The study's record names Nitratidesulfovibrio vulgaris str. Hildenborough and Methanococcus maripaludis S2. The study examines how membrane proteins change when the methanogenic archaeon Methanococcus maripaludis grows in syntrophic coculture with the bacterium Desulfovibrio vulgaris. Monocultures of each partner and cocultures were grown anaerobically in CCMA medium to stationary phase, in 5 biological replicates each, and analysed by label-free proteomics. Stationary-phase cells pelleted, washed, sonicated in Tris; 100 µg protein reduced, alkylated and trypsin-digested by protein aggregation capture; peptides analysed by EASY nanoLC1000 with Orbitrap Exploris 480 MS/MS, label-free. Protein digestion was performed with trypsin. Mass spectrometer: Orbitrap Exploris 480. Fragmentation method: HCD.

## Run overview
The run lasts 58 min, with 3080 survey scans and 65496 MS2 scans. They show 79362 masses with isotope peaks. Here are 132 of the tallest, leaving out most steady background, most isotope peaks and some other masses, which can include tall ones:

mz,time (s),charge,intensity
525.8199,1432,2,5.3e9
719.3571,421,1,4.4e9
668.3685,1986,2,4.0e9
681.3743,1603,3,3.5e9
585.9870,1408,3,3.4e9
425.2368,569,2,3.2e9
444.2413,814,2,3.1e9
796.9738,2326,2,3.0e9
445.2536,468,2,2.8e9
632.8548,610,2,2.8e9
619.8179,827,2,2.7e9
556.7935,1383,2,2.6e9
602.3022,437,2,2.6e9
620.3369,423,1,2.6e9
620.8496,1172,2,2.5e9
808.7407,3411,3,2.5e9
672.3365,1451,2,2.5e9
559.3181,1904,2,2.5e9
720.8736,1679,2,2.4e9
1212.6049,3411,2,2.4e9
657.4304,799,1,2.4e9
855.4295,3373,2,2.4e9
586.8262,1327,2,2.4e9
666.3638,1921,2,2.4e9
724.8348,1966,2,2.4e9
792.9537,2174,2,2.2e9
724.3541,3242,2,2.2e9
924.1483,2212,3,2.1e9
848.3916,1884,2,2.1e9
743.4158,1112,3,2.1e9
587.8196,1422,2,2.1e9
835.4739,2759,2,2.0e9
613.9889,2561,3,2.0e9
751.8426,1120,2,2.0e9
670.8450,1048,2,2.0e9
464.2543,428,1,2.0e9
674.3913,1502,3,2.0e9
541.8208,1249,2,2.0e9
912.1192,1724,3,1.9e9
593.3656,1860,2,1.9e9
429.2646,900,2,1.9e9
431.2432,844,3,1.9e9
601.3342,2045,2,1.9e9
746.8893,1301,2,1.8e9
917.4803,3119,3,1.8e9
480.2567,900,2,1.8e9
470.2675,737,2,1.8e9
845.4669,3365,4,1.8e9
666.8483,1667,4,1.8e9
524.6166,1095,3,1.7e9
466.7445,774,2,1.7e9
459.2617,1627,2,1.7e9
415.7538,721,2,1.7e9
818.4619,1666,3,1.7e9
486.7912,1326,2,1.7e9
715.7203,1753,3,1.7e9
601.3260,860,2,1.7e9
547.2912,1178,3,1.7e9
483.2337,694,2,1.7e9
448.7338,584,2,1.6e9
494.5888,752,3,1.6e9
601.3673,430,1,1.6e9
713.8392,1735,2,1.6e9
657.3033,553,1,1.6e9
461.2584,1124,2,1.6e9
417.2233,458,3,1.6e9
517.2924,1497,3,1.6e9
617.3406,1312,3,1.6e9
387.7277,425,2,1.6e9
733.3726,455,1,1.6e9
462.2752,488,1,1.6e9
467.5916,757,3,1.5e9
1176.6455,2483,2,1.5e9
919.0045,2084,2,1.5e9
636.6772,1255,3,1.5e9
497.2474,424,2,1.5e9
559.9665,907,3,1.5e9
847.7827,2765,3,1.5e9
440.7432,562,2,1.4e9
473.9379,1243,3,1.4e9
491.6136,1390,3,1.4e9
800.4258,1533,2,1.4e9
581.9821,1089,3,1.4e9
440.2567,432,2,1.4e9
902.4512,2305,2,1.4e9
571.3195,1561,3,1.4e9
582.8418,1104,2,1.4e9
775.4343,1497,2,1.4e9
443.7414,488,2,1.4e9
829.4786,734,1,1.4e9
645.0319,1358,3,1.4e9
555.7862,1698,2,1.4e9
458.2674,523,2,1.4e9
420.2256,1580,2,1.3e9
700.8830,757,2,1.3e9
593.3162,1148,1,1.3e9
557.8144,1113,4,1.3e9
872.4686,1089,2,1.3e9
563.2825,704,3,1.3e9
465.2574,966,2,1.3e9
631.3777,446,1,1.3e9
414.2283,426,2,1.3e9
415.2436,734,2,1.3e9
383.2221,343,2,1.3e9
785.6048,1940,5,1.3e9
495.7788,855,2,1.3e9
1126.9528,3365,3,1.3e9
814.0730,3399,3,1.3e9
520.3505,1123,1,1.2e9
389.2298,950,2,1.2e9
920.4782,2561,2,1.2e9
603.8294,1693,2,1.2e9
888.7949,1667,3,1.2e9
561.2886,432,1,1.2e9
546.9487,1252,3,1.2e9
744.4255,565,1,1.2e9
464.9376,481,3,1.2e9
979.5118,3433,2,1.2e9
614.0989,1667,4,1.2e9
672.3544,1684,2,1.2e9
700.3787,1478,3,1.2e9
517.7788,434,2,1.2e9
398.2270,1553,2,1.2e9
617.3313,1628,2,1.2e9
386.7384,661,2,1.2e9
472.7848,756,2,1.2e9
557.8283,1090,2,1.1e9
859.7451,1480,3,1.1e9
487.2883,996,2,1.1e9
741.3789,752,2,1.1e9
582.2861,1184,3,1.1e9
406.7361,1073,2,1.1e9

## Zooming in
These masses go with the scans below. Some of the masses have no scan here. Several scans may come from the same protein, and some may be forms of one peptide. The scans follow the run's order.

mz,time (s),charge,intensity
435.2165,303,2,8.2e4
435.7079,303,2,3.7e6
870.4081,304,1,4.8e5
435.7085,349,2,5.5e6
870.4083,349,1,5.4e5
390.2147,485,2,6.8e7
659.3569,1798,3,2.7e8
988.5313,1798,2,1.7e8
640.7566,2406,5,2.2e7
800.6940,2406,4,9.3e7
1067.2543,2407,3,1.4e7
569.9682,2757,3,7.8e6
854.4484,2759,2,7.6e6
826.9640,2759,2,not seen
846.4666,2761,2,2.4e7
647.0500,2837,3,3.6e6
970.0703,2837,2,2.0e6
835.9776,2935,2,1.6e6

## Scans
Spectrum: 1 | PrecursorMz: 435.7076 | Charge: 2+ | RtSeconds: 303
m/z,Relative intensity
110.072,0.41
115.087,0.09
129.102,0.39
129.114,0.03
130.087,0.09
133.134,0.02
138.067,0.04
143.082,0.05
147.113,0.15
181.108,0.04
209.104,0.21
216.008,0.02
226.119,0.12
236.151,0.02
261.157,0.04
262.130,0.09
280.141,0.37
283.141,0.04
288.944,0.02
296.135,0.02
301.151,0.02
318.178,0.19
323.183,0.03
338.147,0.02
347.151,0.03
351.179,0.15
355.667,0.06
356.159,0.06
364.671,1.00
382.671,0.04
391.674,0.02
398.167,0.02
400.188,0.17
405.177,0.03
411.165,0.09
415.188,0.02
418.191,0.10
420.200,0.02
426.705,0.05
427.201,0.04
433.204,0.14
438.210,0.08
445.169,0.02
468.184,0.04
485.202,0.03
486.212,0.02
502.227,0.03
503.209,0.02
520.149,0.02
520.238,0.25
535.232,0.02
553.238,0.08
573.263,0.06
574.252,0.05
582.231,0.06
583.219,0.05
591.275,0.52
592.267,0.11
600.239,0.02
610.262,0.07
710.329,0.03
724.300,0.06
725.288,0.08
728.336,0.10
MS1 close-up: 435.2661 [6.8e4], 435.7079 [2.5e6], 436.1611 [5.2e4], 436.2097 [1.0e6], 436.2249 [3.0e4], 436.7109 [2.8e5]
Leading candidate: AAHASN(deam)GNK
Confidence: 0.99
From: Thermosome subunit (groL, A0A2L1CBG1)
Ions assigned:
ion	m/z
imm(H)	110.072
a2	115.087
y1-H2O	129.102
y1-NH3	130.087
b2	143.082
y1	147.113
int(AH-CO)	181.108
int(AH)	209.104
y2	261.157
b3-H2O	262.130
b3	280.141
int(HAS)	296.135
y3-NH3	301.151
y3	318.178
a4	323.183
b4	351.179
y7-H2O^2+	355.667
y7-NH3^2+	356.159
y7^2+	364.671
y8-NH3^2+	391.674
y8^2+	400.188
int(HASN(deam))	411.165
b5-H2O	420.200
parent-H2O^2+	426.705
y4	433.204
b5	438.210
y5-H2O	502.227
y5-NH3	503.209
y5	520.238
b6-H2O	535.232
b6	553.238
y6-H2O	573.263
y6-NH3	574.252
y6	591.275
b7	610.262
y7-H2O	710.329
b8	724.300
y7	728.336

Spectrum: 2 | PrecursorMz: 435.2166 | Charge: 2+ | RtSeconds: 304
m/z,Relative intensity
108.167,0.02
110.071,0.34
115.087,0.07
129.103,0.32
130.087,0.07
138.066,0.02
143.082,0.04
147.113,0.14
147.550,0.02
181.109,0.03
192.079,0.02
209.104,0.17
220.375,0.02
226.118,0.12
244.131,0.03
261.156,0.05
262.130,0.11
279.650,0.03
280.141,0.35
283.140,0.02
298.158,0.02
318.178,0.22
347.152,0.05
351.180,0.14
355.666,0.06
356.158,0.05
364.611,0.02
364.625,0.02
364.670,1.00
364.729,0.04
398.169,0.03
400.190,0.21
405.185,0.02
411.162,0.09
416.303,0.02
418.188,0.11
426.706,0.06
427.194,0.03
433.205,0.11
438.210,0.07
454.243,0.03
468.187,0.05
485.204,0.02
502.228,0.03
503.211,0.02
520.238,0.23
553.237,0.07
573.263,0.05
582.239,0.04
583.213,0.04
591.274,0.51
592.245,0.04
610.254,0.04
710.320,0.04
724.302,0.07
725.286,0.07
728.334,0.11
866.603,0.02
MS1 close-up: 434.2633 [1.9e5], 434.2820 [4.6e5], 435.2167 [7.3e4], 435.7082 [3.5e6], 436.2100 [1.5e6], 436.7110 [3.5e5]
Relative to scan 1, this peptide measures about 0.98 Da lighter. The peaks in common include that scan's b2, b3, b4, b5, y1, y2 and y3.
Leading candidate: AAHASNGNK
Confidence: 0.99
From: Thermosome subunit (groL, A0A2L1CBG1)
Ions assigned:
ion	m/z
imm(H)	110.071
a2	115.087
y1-H2O	129.103
y1-NH3	130.087
b2	143.082
y1	147.113
int(AH-CO)	181.109
int(AH)	209.104
y2-NH3	244.131
y2	261.156
b3-H2O	262.130
b3	280.141
y3	318.178
b4	351.180
y7-NH3^2+	355.666
parent-NH3^2+	426.706
b5	438.210
y5-NH3	502.228
y6-NH3	573.263
b7-NH3	592.245
y7-NH3	710.320

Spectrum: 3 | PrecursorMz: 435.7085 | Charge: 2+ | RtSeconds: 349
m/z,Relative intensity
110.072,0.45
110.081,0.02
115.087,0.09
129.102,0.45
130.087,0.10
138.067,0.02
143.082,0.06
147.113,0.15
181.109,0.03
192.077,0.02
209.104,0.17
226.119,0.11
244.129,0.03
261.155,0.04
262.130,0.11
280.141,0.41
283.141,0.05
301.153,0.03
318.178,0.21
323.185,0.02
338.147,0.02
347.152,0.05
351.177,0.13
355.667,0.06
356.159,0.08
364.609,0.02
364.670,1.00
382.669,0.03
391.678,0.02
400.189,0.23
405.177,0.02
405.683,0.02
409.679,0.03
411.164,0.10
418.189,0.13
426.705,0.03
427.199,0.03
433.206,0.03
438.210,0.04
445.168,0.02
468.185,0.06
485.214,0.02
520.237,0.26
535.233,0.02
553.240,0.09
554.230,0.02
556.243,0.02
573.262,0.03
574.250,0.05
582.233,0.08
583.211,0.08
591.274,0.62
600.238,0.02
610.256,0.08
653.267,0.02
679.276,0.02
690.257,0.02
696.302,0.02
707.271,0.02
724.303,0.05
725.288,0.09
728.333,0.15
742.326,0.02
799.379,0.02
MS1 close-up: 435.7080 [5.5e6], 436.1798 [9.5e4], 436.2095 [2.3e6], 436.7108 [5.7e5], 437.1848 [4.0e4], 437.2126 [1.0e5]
The same precursor as scan 1. The peaks in common include that scan's y2, y3, y4, y5, y6, y7, y7^2+ and y8^2+.
Leading candidate: AAHASN(deam)GNK
Confidence: 0.99
From: Thermosome subunit (groL, A0A2L1CBG1)
Ions assigned:
ion	m/z
imm(H)	110.072
a2	115.087
y1-H2O	129.102
y1-NH3	130.087
b2	143.082
y1	147.113
int(AH-CO)	181.109
int(AH)	209.104
y2-NH3	244.129
y2	261.155
b3-H2O	262.130
b3	280.141
y3-NH3	301.153
y3	318.178
a4	323.185
b4	351.177
y7-H2O^2+	355.667
y7-NH3^2+	356.159
y7^2+	364.670
y8-NH3^2+	391.678
y8^2+	400.189
int(HASN(deam))	411.164
parent-H2O^2+	426.705
parent-NH3^2+	427.199
y4	433.206
b5	438.210
y5	520.237
b6-H2O	535.233
b6	553.240
y6-H2O	573.262
y6-NH3	574.250
y6	591.274
b7	610.256
a8	696.302
b8-NH3	707.271
b8	724.303
y7	728.333

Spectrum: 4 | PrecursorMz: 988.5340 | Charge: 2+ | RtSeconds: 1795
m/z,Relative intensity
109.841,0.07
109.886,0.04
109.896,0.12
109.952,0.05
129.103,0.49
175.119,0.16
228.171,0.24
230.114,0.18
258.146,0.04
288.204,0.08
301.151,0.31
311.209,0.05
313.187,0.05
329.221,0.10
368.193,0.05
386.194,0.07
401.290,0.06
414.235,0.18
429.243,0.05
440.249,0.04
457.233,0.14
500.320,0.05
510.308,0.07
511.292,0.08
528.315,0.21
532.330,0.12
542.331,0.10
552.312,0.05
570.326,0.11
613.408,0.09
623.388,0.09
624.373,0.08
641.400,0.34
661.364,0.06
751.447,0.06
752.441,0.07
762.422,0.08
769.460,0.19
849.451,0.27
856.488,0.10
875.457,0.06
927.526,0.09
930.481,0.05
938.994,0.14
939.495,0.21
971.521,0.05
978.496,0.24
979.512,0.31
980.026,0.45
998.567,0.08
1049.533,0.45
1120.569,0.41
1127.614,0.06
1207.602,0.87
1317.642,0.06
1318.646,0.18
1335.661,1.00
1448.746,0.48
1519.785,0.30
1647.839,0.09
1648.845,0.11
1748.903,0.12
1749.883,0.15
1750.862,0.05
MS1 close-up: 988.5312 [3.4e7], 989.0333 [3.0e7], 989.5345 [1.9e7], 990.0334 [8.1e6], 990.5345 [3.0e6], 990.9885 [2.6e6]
Leading candidate: VKTQAIQSAAESTEMLLR
Confidence: 0.99
From: Thermosome subunit (groL, A0A2L1CBG1)
Ions assigned:
ion	m/z
y1	175.119
b2	228.171
int(TQ)	230.114
y2	288.204
int(TQA)	301.151
b3-H2O	311.209
int(QAI)	313.187
b3	329.221
y3	401.290
int(TQAI)	414.235
int(KTQA)	429.243
b4-NH3	440.249
a5	500.320
b5-H2O	510.308
b5-NH3	511.292
b5	528.315
y4	532.330
a6	613.408
b6-H2O	623.388
b6-NH3	624.373
b6	641.400
b7-H2O	751.447
y6	762.422
b7	769.460
y7	849.451
b8	856.488
b9	927.526
y17-NH3^2+	930.481
y17^2+	938.994
y17^2+ iso1	939.495
y8	978.496
parent-NH3^2+	980.026
b10	998.567
y9	1049.533
y10	1120.569
b11	1127.614
y11	1207.602
y12-H2O	1317.642
y12-NH3	1318.646
y12	1335.661
y13	1448.746
y14	1519.785
y15	1647.839
y15 iso1	1648.845
y16	1748.903

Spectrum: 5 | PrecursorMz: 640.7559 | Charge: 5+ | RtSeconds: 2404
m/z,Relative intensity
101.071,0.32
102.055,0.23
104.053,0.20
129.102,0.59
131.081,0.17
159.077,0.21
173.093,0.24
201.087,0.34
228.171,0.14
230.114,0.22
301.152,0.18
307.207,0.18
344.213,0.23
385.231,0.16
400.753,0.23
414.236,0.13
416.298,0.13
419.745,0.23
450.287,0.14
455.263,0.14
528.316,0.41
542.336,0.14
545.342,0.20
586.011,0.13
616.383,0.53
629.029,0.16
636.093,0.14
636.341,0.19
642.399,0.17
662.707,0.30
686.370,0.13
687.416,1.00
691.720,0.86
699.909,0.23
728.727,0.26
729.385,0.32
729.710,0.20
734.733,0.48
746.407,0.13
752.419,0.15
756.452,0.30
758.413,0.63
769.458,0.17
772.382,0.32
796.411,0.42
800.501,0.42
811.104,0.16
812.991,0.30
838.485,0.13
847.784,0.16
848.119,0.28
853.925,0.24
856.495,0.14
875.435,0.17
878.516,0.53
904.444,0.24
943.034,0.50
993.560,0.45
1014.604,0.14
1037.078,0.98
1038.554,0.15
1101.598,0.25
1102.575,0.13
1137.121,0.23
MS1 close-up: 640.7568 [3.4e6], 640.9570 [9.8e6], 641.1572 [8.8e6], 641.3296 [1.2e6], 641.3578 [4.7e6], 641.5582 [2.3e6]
Compared with scan 4, this peptide measures about 1223.69 Da heavier. Shared peaks include that scan's b2, b5, b7 and b8.
Leading candidate: VKTQAIQSAAESTEMLLRIDDVIAAEKLR
Confidence: 0.99
From: Thermosome subunit (groL, A0A2L1CBG1)
Ions assigned:
ion	m/z
imm(Q)	101.071
imm(E)	102.055
imm(M)	104.053
int(SA-CO)	131.081
int(SA)	159.077
int(AE-CO)	173.093
int(AE)	201.087
b2	228.171
int(TQ)	230.114
int(TQA)	301.152
y6^2+	344.213
b7^2+	385.231
y7^2+	400.753
int(TQAI)	414.236
y3	416.298
b8-H2O^2+	419.745
y8^2+	450.287
b9-H2O^2+	455.263
b5	528.316
y14^3+	542.336
y4	545.342
y15^3+	586.011
y5	616.383
y16^3+	629.029
y17^3+	662.707
y6	687.416
y18^3+	691.720
y12^2+	699.909
b20^3+	729.385
y19^3+	734.733
y13^2+	756.452
y20^3+	758.413
b7	769.458
y7	800.501
y22^3+	811.104
y14^2+	812.991
b8-H2O	838.485
b8	856.495
y15^2+	878.516
y16^2+	943.034
y17^2+	993.560
y9	1014.604
y18^2+	1037.078
y19^2+	1101.598
y20^2+	1137.121

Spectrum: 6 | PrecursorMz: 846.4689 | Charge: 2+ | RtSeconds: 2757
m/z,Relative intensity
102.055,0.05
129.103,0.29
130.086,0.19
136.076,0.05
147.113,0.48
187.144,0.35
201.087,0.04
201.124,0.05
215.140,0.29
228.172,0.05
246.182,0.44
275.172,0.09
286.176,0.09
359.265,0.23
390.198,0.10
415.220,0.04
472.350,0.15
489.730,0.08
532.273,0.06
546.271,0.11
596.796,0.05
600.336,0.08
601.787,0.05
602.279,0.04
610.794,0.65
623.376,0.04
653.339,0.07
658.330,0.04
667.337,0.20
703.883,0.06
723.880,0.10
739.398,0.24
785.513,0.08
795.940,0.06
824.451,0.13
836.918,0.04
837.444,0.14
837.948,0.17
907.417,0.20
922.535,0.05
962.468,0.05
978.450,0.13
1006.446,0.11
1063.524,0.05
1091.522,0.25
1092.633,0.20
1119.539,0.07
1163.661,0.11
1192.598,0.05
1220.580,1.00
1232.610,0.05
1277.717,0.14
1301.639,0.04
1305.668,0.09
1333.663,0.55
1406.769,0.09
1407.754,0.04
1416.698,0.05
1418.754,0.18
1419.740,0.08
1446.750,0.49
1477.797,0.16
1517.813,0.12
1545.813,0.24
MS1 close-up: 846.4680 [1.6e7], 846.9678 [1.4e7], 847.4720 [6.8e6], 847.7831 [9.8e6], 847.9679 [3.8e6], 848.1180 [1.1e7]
Leading candidate: TLAENAGLDAIEILVK and a sodium ion in place of a proton (+21.982 Da), position not fixed by the fragments
Confidence: 0.90
From: Thermosome subunit (groL, A0A2L1CBG1)
Ions assigned:
ion	m/z
imm(E)	102.055
y1-H2O	129.103
y1-NH3	130.086
y1	147.113
a2	187.144
int(AE)	201.087
b2	215.140
y2-H2O	228.172
y2	246.182
b3	286.176
y3	359.265
b4	415.220
y4	472.350
y13^2+	703.883
y14^2+	739.398
y7	785.513
y15^2+	795.940
parent-NH3^2+	837.948
b9	907.417
y8	922.535
b10	978.450
y10	1092.633
y11	1163.661
b12	1220.580
y12	1277.717
a13	1305.668
b13	1333.663
y13	1406.769
a14	1418.754
b14	1446.750
y14	1477.797
a15	1517.813
b15	1545.813

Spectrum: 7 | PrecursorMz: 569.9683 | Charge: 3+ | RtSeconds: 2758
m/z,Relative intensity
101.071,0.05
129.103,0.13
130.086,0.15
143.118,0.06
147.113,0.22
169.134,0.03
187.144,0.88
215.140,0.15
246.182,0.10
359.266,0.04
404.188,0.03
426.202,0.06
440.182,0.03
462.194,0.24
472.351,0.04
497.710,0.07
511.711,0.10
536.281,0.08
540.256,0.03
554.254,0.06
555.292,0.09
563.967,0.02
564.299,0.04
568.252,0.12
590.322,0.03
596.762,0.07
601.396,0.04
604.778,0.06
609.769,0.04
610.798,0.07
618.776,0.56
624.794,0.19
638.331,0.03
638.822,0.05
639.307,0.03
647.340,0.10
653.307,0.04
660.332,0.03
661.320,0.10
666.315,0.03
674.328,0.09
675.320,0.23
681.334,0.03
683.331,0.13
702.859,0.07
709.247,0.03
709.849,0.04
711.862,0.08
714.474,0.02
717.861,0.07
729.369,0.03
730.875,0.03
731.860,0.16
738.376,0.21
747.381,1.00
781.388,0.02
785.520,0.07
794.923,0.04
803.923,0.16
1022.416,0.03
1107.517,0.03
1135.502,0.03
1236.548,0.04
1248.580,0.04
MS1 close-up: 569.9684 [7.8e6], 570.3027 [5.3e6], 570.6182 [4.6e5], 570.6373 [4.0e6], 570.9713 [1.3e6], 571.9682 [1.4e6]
Against scan 6, this peptide measures about 15.96 Da heavier. The peaks in common include that scan's b2, y1, y2, y3, y4 and y7. Shifted by that mass, divided by the ion's charge: that scan's b12 to 1236.548, y13^2+ to 711.862, y14^2+ to 747.381, y15^2+ to 803.923.
Leading candidate: TLAENAGLDAIEILVK + a calcium ion in place of two protons (+37.947 Da) (site open)
Confidence: 0.90
From: Thermosome subunit (groL, A0A2L1CBG1)
Ions assigned:
ion	m/z
y1-H2O	129.103
y1-NH3	130.086
y1	147.113
a2	187.144
b2	215.140
y2	246.182
y3	359.266
y4	472.351
y15^3+	536.281
parent-H2O^3+	563.967
parent-NH3^3+	564.299
y11^2+	590.322
y5	601.396
y12-H2O^2+	638.331
y12-NH3^2+	638.822
b7-H2O	639.307
y12^2+	647.340
y13-H2O^2+	702.859
y13^2+	711.862
y6	714.474
y14-H2O^2+	738.376
y14^2+	747.381
y7	785.520
y15-H2O^2+	794.923
y15^2+	803.923
b12	1236.548

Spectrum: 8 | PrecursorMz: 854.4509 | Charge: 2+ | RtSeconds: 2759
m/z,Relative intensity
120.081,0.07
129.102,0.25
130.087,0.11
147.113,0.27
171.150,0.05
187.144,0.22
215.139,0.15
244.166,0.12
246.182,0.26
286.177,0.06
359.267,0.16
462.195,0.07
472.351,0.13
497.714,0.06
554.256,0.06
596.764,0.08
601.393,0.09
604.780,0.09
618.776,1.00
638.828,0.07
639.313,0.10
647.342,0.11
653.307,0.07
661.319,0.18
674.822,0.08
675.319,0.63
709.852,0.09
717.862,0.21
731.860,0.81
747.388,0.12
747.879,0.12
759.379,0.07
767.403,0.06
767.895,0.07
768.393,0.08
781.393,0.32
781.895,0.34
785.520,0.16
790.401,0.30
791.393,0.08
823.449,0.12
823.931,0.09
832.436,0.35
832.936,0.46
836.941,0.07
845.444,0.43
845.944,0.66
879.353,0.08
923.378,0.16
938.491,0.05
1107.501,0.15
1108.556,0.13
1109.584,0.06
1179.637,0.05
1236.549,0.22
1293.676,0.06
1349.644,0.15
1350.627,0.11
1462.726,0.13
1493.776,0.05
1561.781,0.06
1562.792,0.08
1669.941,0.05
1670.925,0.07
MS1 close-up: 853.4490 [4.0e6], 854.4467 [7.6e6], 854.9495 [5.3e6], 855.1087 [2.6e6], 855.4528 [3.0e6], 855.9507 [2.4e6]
The same neutral mass as scan 7, in a different charge state and at about the same time. Recurring here: scan 7's y1, y2, y3, y4, y5, y7, y12^2+ and y14^2+.
Leading candidate: TLAENAGLDAIEILVK, carrying a calcium ion in place of two protons (+37.947 Da) at an undetermined site
Confidence: 0.90
From: Thermosome subunit (groL, A0A2L1CBG1)
Ions assigned:
ion	m/z
y1-H2O	129.102
y1-NH3	130.087
y1	147.113
a2	187.144
b2	215.139
y2	246.182
b3	286.177
y3	359.267
y4	472.351
y5	601.393
y12-NH3^2+	638.828
b7-H2O	639.313
y12^2+	647.342
y14^2+	747.388
y7	785.520
parent-H2O^2+	845.444
parent-NH3^2+	845.944
b9	923.378
y8	938.491
b11	1107.501
y11	1179.637
b12	1236.549
y12	1293.676
b13	1349.644
b14	1462.726
y14	1493.776
b15	1561.781
b15 iso1	1562.792

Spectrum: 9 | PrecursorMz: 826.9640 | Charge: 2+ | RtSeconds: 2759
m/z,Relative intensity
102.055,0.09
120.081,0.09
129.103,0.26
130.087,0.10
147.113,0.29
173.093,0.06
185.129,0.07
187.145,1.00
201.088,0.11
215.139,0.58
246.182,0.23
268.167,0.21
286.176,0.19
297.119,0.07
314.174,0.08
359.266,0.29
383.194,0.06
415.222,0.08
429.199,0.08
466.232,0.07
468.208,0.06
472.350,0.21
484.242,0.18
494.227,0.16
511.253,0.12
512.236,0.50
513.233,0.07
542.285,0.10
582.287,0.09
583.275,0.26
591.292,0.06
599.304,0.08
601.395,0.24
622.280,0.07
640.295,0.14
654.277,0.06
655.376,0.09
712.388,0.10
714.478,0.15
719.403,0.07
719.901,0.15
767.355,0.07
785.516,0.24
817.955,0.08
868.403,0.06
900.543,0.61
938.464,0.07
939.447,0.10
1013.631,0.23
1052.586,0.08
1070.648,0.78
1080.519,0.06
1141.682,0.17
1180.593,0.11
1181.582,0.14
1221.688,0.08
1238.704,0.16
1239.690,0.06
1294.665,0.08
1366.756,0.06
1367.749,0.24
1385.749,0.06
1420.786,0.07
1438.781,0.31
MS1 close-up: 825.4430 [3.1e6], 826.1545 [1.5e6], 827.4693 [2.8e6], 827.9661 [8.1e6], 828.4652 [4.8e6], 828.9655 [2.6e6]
Against scan 6, this peptide measures about 39.01 Da lighter. The peaks in common include scan 6's b2, b3, b4, y1, y2, y3, y4 and y7. Moved by the same mass: scan 6's b9 to 868.403, b10 to 939.447, b12 to 1181.582, b13 to 1294.665, y12 to 1238.704.
Leading candidate: TLAEN(-nh3)AGLDAIEILVK
Confidence: 0.90
From: Thermosome subunit (groL, A0A2L1CBG1)
Ions assigned:
ion	m/z
imm(E)	102.055
y1-H2O	129.103
y1-NH3	130.087
y1	147.113
int(AE-CO)	173.093
int(LA)	185.129
a2	187.145
int(AE)	201.088
b2	215.139
y2	246.182
b3-H2O	268.167
b3	286.176
int(LAE)	314.174
y3	359.266
b4	415.222
int(DAIE)	429.199
y4	472.350
a5	484.242
b5-H2O	494.227
b5	512.236
b6	583.275
y5	601.395
b7-H2O	622.280
b7	640.295
y6	714.478
y14^2+	719.901
y7	785.516
parent-H2O^2+	817.955
b9	868.403
y8	900.543
b10	939.447
y9	1013.631
y10	1070.648
y11	1141.682
b12	1181.582
y12-NH3	1221.688
y12	1238.704
b13	1294.665
y13	1367.749
y14-H2O	1420.786
y14	1438.781

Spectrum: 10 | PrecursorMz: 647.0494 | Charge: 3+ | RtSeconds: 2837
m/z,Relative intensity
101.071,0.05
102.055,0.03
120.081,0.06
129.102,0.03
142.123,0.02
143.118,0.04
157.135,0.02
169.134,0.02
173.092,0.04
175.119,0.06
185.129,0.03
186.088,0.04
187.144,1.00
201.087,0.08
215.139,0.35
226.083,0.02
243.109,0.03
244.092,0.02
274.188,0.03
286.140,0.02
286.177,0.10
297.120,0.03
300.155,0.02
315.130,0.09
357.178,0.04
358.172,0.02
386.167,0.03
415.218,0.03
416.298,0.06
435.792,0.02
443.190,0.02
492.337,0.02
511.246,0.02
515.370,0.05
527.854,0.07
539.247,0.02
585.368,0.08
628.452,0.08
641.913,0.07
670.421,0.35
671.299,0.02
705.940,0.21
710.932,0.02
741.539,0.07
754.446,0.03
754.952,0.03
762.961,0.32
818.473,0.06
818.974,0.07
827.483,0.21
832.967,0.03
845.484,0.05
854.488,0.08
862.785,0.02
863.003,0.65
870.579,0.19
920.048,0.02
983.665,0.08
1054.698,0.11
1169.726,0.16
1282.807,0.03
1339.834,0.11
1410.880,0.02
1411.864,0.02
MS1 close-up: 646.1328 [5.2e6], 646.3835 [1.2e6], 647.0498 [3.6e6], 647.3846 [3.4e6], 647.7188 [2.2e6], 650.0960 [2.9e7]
Against scan 8, the neutral mass is about 231.24 Da heavier. Shared peaks include scan 8's b2 and b3. Shifted by that mass, divided by the ion's charge: that scan's y8 to 1169.726 (y10 here), y11 to 1410.880 (y13 here), y12^2+ to 762.961 (y14^2+ here), y14^2+ to 863.003 (y16^2+ here).
Leading candidate: TLAENAGLDAIEILVK(me)VR
Confidence: 0.90
From: Thermosome subunit (groL, A0A2L1CBG1)
Ions assigned:
ion	m/z
imm(E)	102.055
int(LA-CO)	157.135
int(AE-CO)	173.092
y1	175.119
int(LA)	185.129
int(NA)	186.088
a2	187.144
int(AE)	201.087
b2	215.139
int(EN-H2O)	226.083
int(NAG)	243.109
int(EN)	244.092
y2	274.188
int(GLD)	286.140
b3	286.177
int(AEN-H2O)	297.120
int(LDA)	300.155
int(AEN)	315.130
int(AGLD)	357.178
int(AENA)	386.167
b4	415.218
y3	416.298
y7^2+	435.792
y8^2+	492.337
y4	515.370
y9^2+	527.854
y10^2+	585.368
y5	628.452
y11^2+	641.913
y12^2+	670.421
y13^2+	705.940
y6	741.539
y14-NH3^2+	754.446
y14-NH3^2+ iso1	754.952
y14^2+	762.961
y15-H2O^2+	818.473
y15-NH3^2+	818.974
y15^2+	827.483
y16-NH3^2+	854.488
y16^2+	863.003
y7	870.579
y8	983.665
y9	1054.698
y10	1169.726
y11	1282.807
y12	1339.834
y13	1410.880

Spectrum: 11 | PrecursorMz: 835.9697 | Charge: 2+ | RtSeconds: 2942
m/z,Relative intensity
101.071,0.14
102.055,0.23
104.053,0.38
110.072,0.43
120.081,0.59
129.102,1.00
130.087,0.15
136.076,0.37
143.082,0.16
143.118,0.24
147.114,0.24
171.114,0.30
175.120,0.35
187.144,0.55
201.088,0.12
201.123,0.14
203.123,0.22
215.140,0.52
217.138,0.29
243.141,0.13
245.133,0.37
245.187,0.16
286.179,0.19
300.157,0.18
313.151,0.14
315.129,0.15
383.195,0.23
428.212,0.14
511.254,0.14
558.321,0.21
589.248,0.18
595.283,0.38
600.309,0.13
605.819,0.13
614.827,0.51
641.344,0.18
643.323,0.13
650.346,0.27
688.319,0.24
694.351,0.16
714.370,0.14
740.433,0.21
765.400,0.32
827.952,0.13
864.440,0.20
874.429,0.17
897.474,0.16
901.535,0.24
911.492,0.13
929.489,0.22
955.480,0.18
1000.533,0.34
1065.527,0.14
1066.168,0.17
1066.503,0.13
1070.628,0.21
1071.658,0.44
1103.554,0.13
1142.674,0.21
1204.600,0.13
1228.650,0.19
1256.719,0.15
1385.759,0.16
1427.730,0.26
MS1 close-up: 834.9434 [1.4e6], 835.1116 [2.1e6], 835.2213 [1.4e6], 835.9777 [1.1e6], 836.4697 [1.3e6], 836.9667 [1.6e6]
Leading candidate: unidentified

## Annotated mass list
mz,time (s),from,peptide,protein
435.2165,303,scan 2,AAHASNGNK,groL
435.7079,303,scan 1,AAHASN(deam)GNK,groL
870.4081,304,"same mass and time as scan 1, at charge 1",AAHASN(deam)GNK,groL
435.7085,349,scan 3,AAHASN(deam)GNK,groL
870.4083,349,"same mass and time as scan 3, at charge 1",AAHASN(deam)GNK,groL
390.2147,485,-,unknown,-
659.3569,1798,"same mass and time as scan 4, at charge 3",VKTQAIQSAAESTEMLLR,groL
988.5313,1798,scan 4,VKTQAIQSAAESTEMLLR,groL
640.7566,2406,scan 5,VKTQAIQSAAESTEMLLRIDDVIAAEKLR,groL
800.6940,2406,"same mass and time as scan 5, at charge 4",VKTQAIQSAAESTEMLLRIDDVIAAEKLR,groL
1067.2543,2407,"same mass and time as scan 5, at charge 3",VKTQAIQSAAESTEMLLRIDDVIAAEKLR,groL
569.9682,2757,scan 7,"TLAENAGLDAIEILVK, carrying a calcium ion in place of two protons (+37.947 Da) at an undetermined site",groL
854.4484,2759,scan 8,TLAENAGLDAIEILVK with a calcium ion in place of two protons (+37.947 Da); the site is not settled,groL
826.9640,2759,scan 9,TLAEN(-nh3)AGLDAIEILVK,groL
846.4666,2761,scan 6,"TLAENAGLDAIEILVK, carrying a sodium ion in place of a proton (+21.982 Da) at an undetermined site",groL
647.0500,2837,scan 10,TLAENAGLDAIEILVK(me)VR,groL
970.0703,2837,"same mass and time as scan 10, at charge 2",TLAENAGLDAIEILVK(me)VR,groL
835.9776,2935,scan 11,unknown,-

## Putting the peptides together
- Scans 1, 2, 3, 4, 5, 6, 7, 8, 9 and 10: 5 peptides of Thermosome subunit (groL, A0A2L1CBG1). These scans cover residues 443-469 and 494-522 of its 543 residues.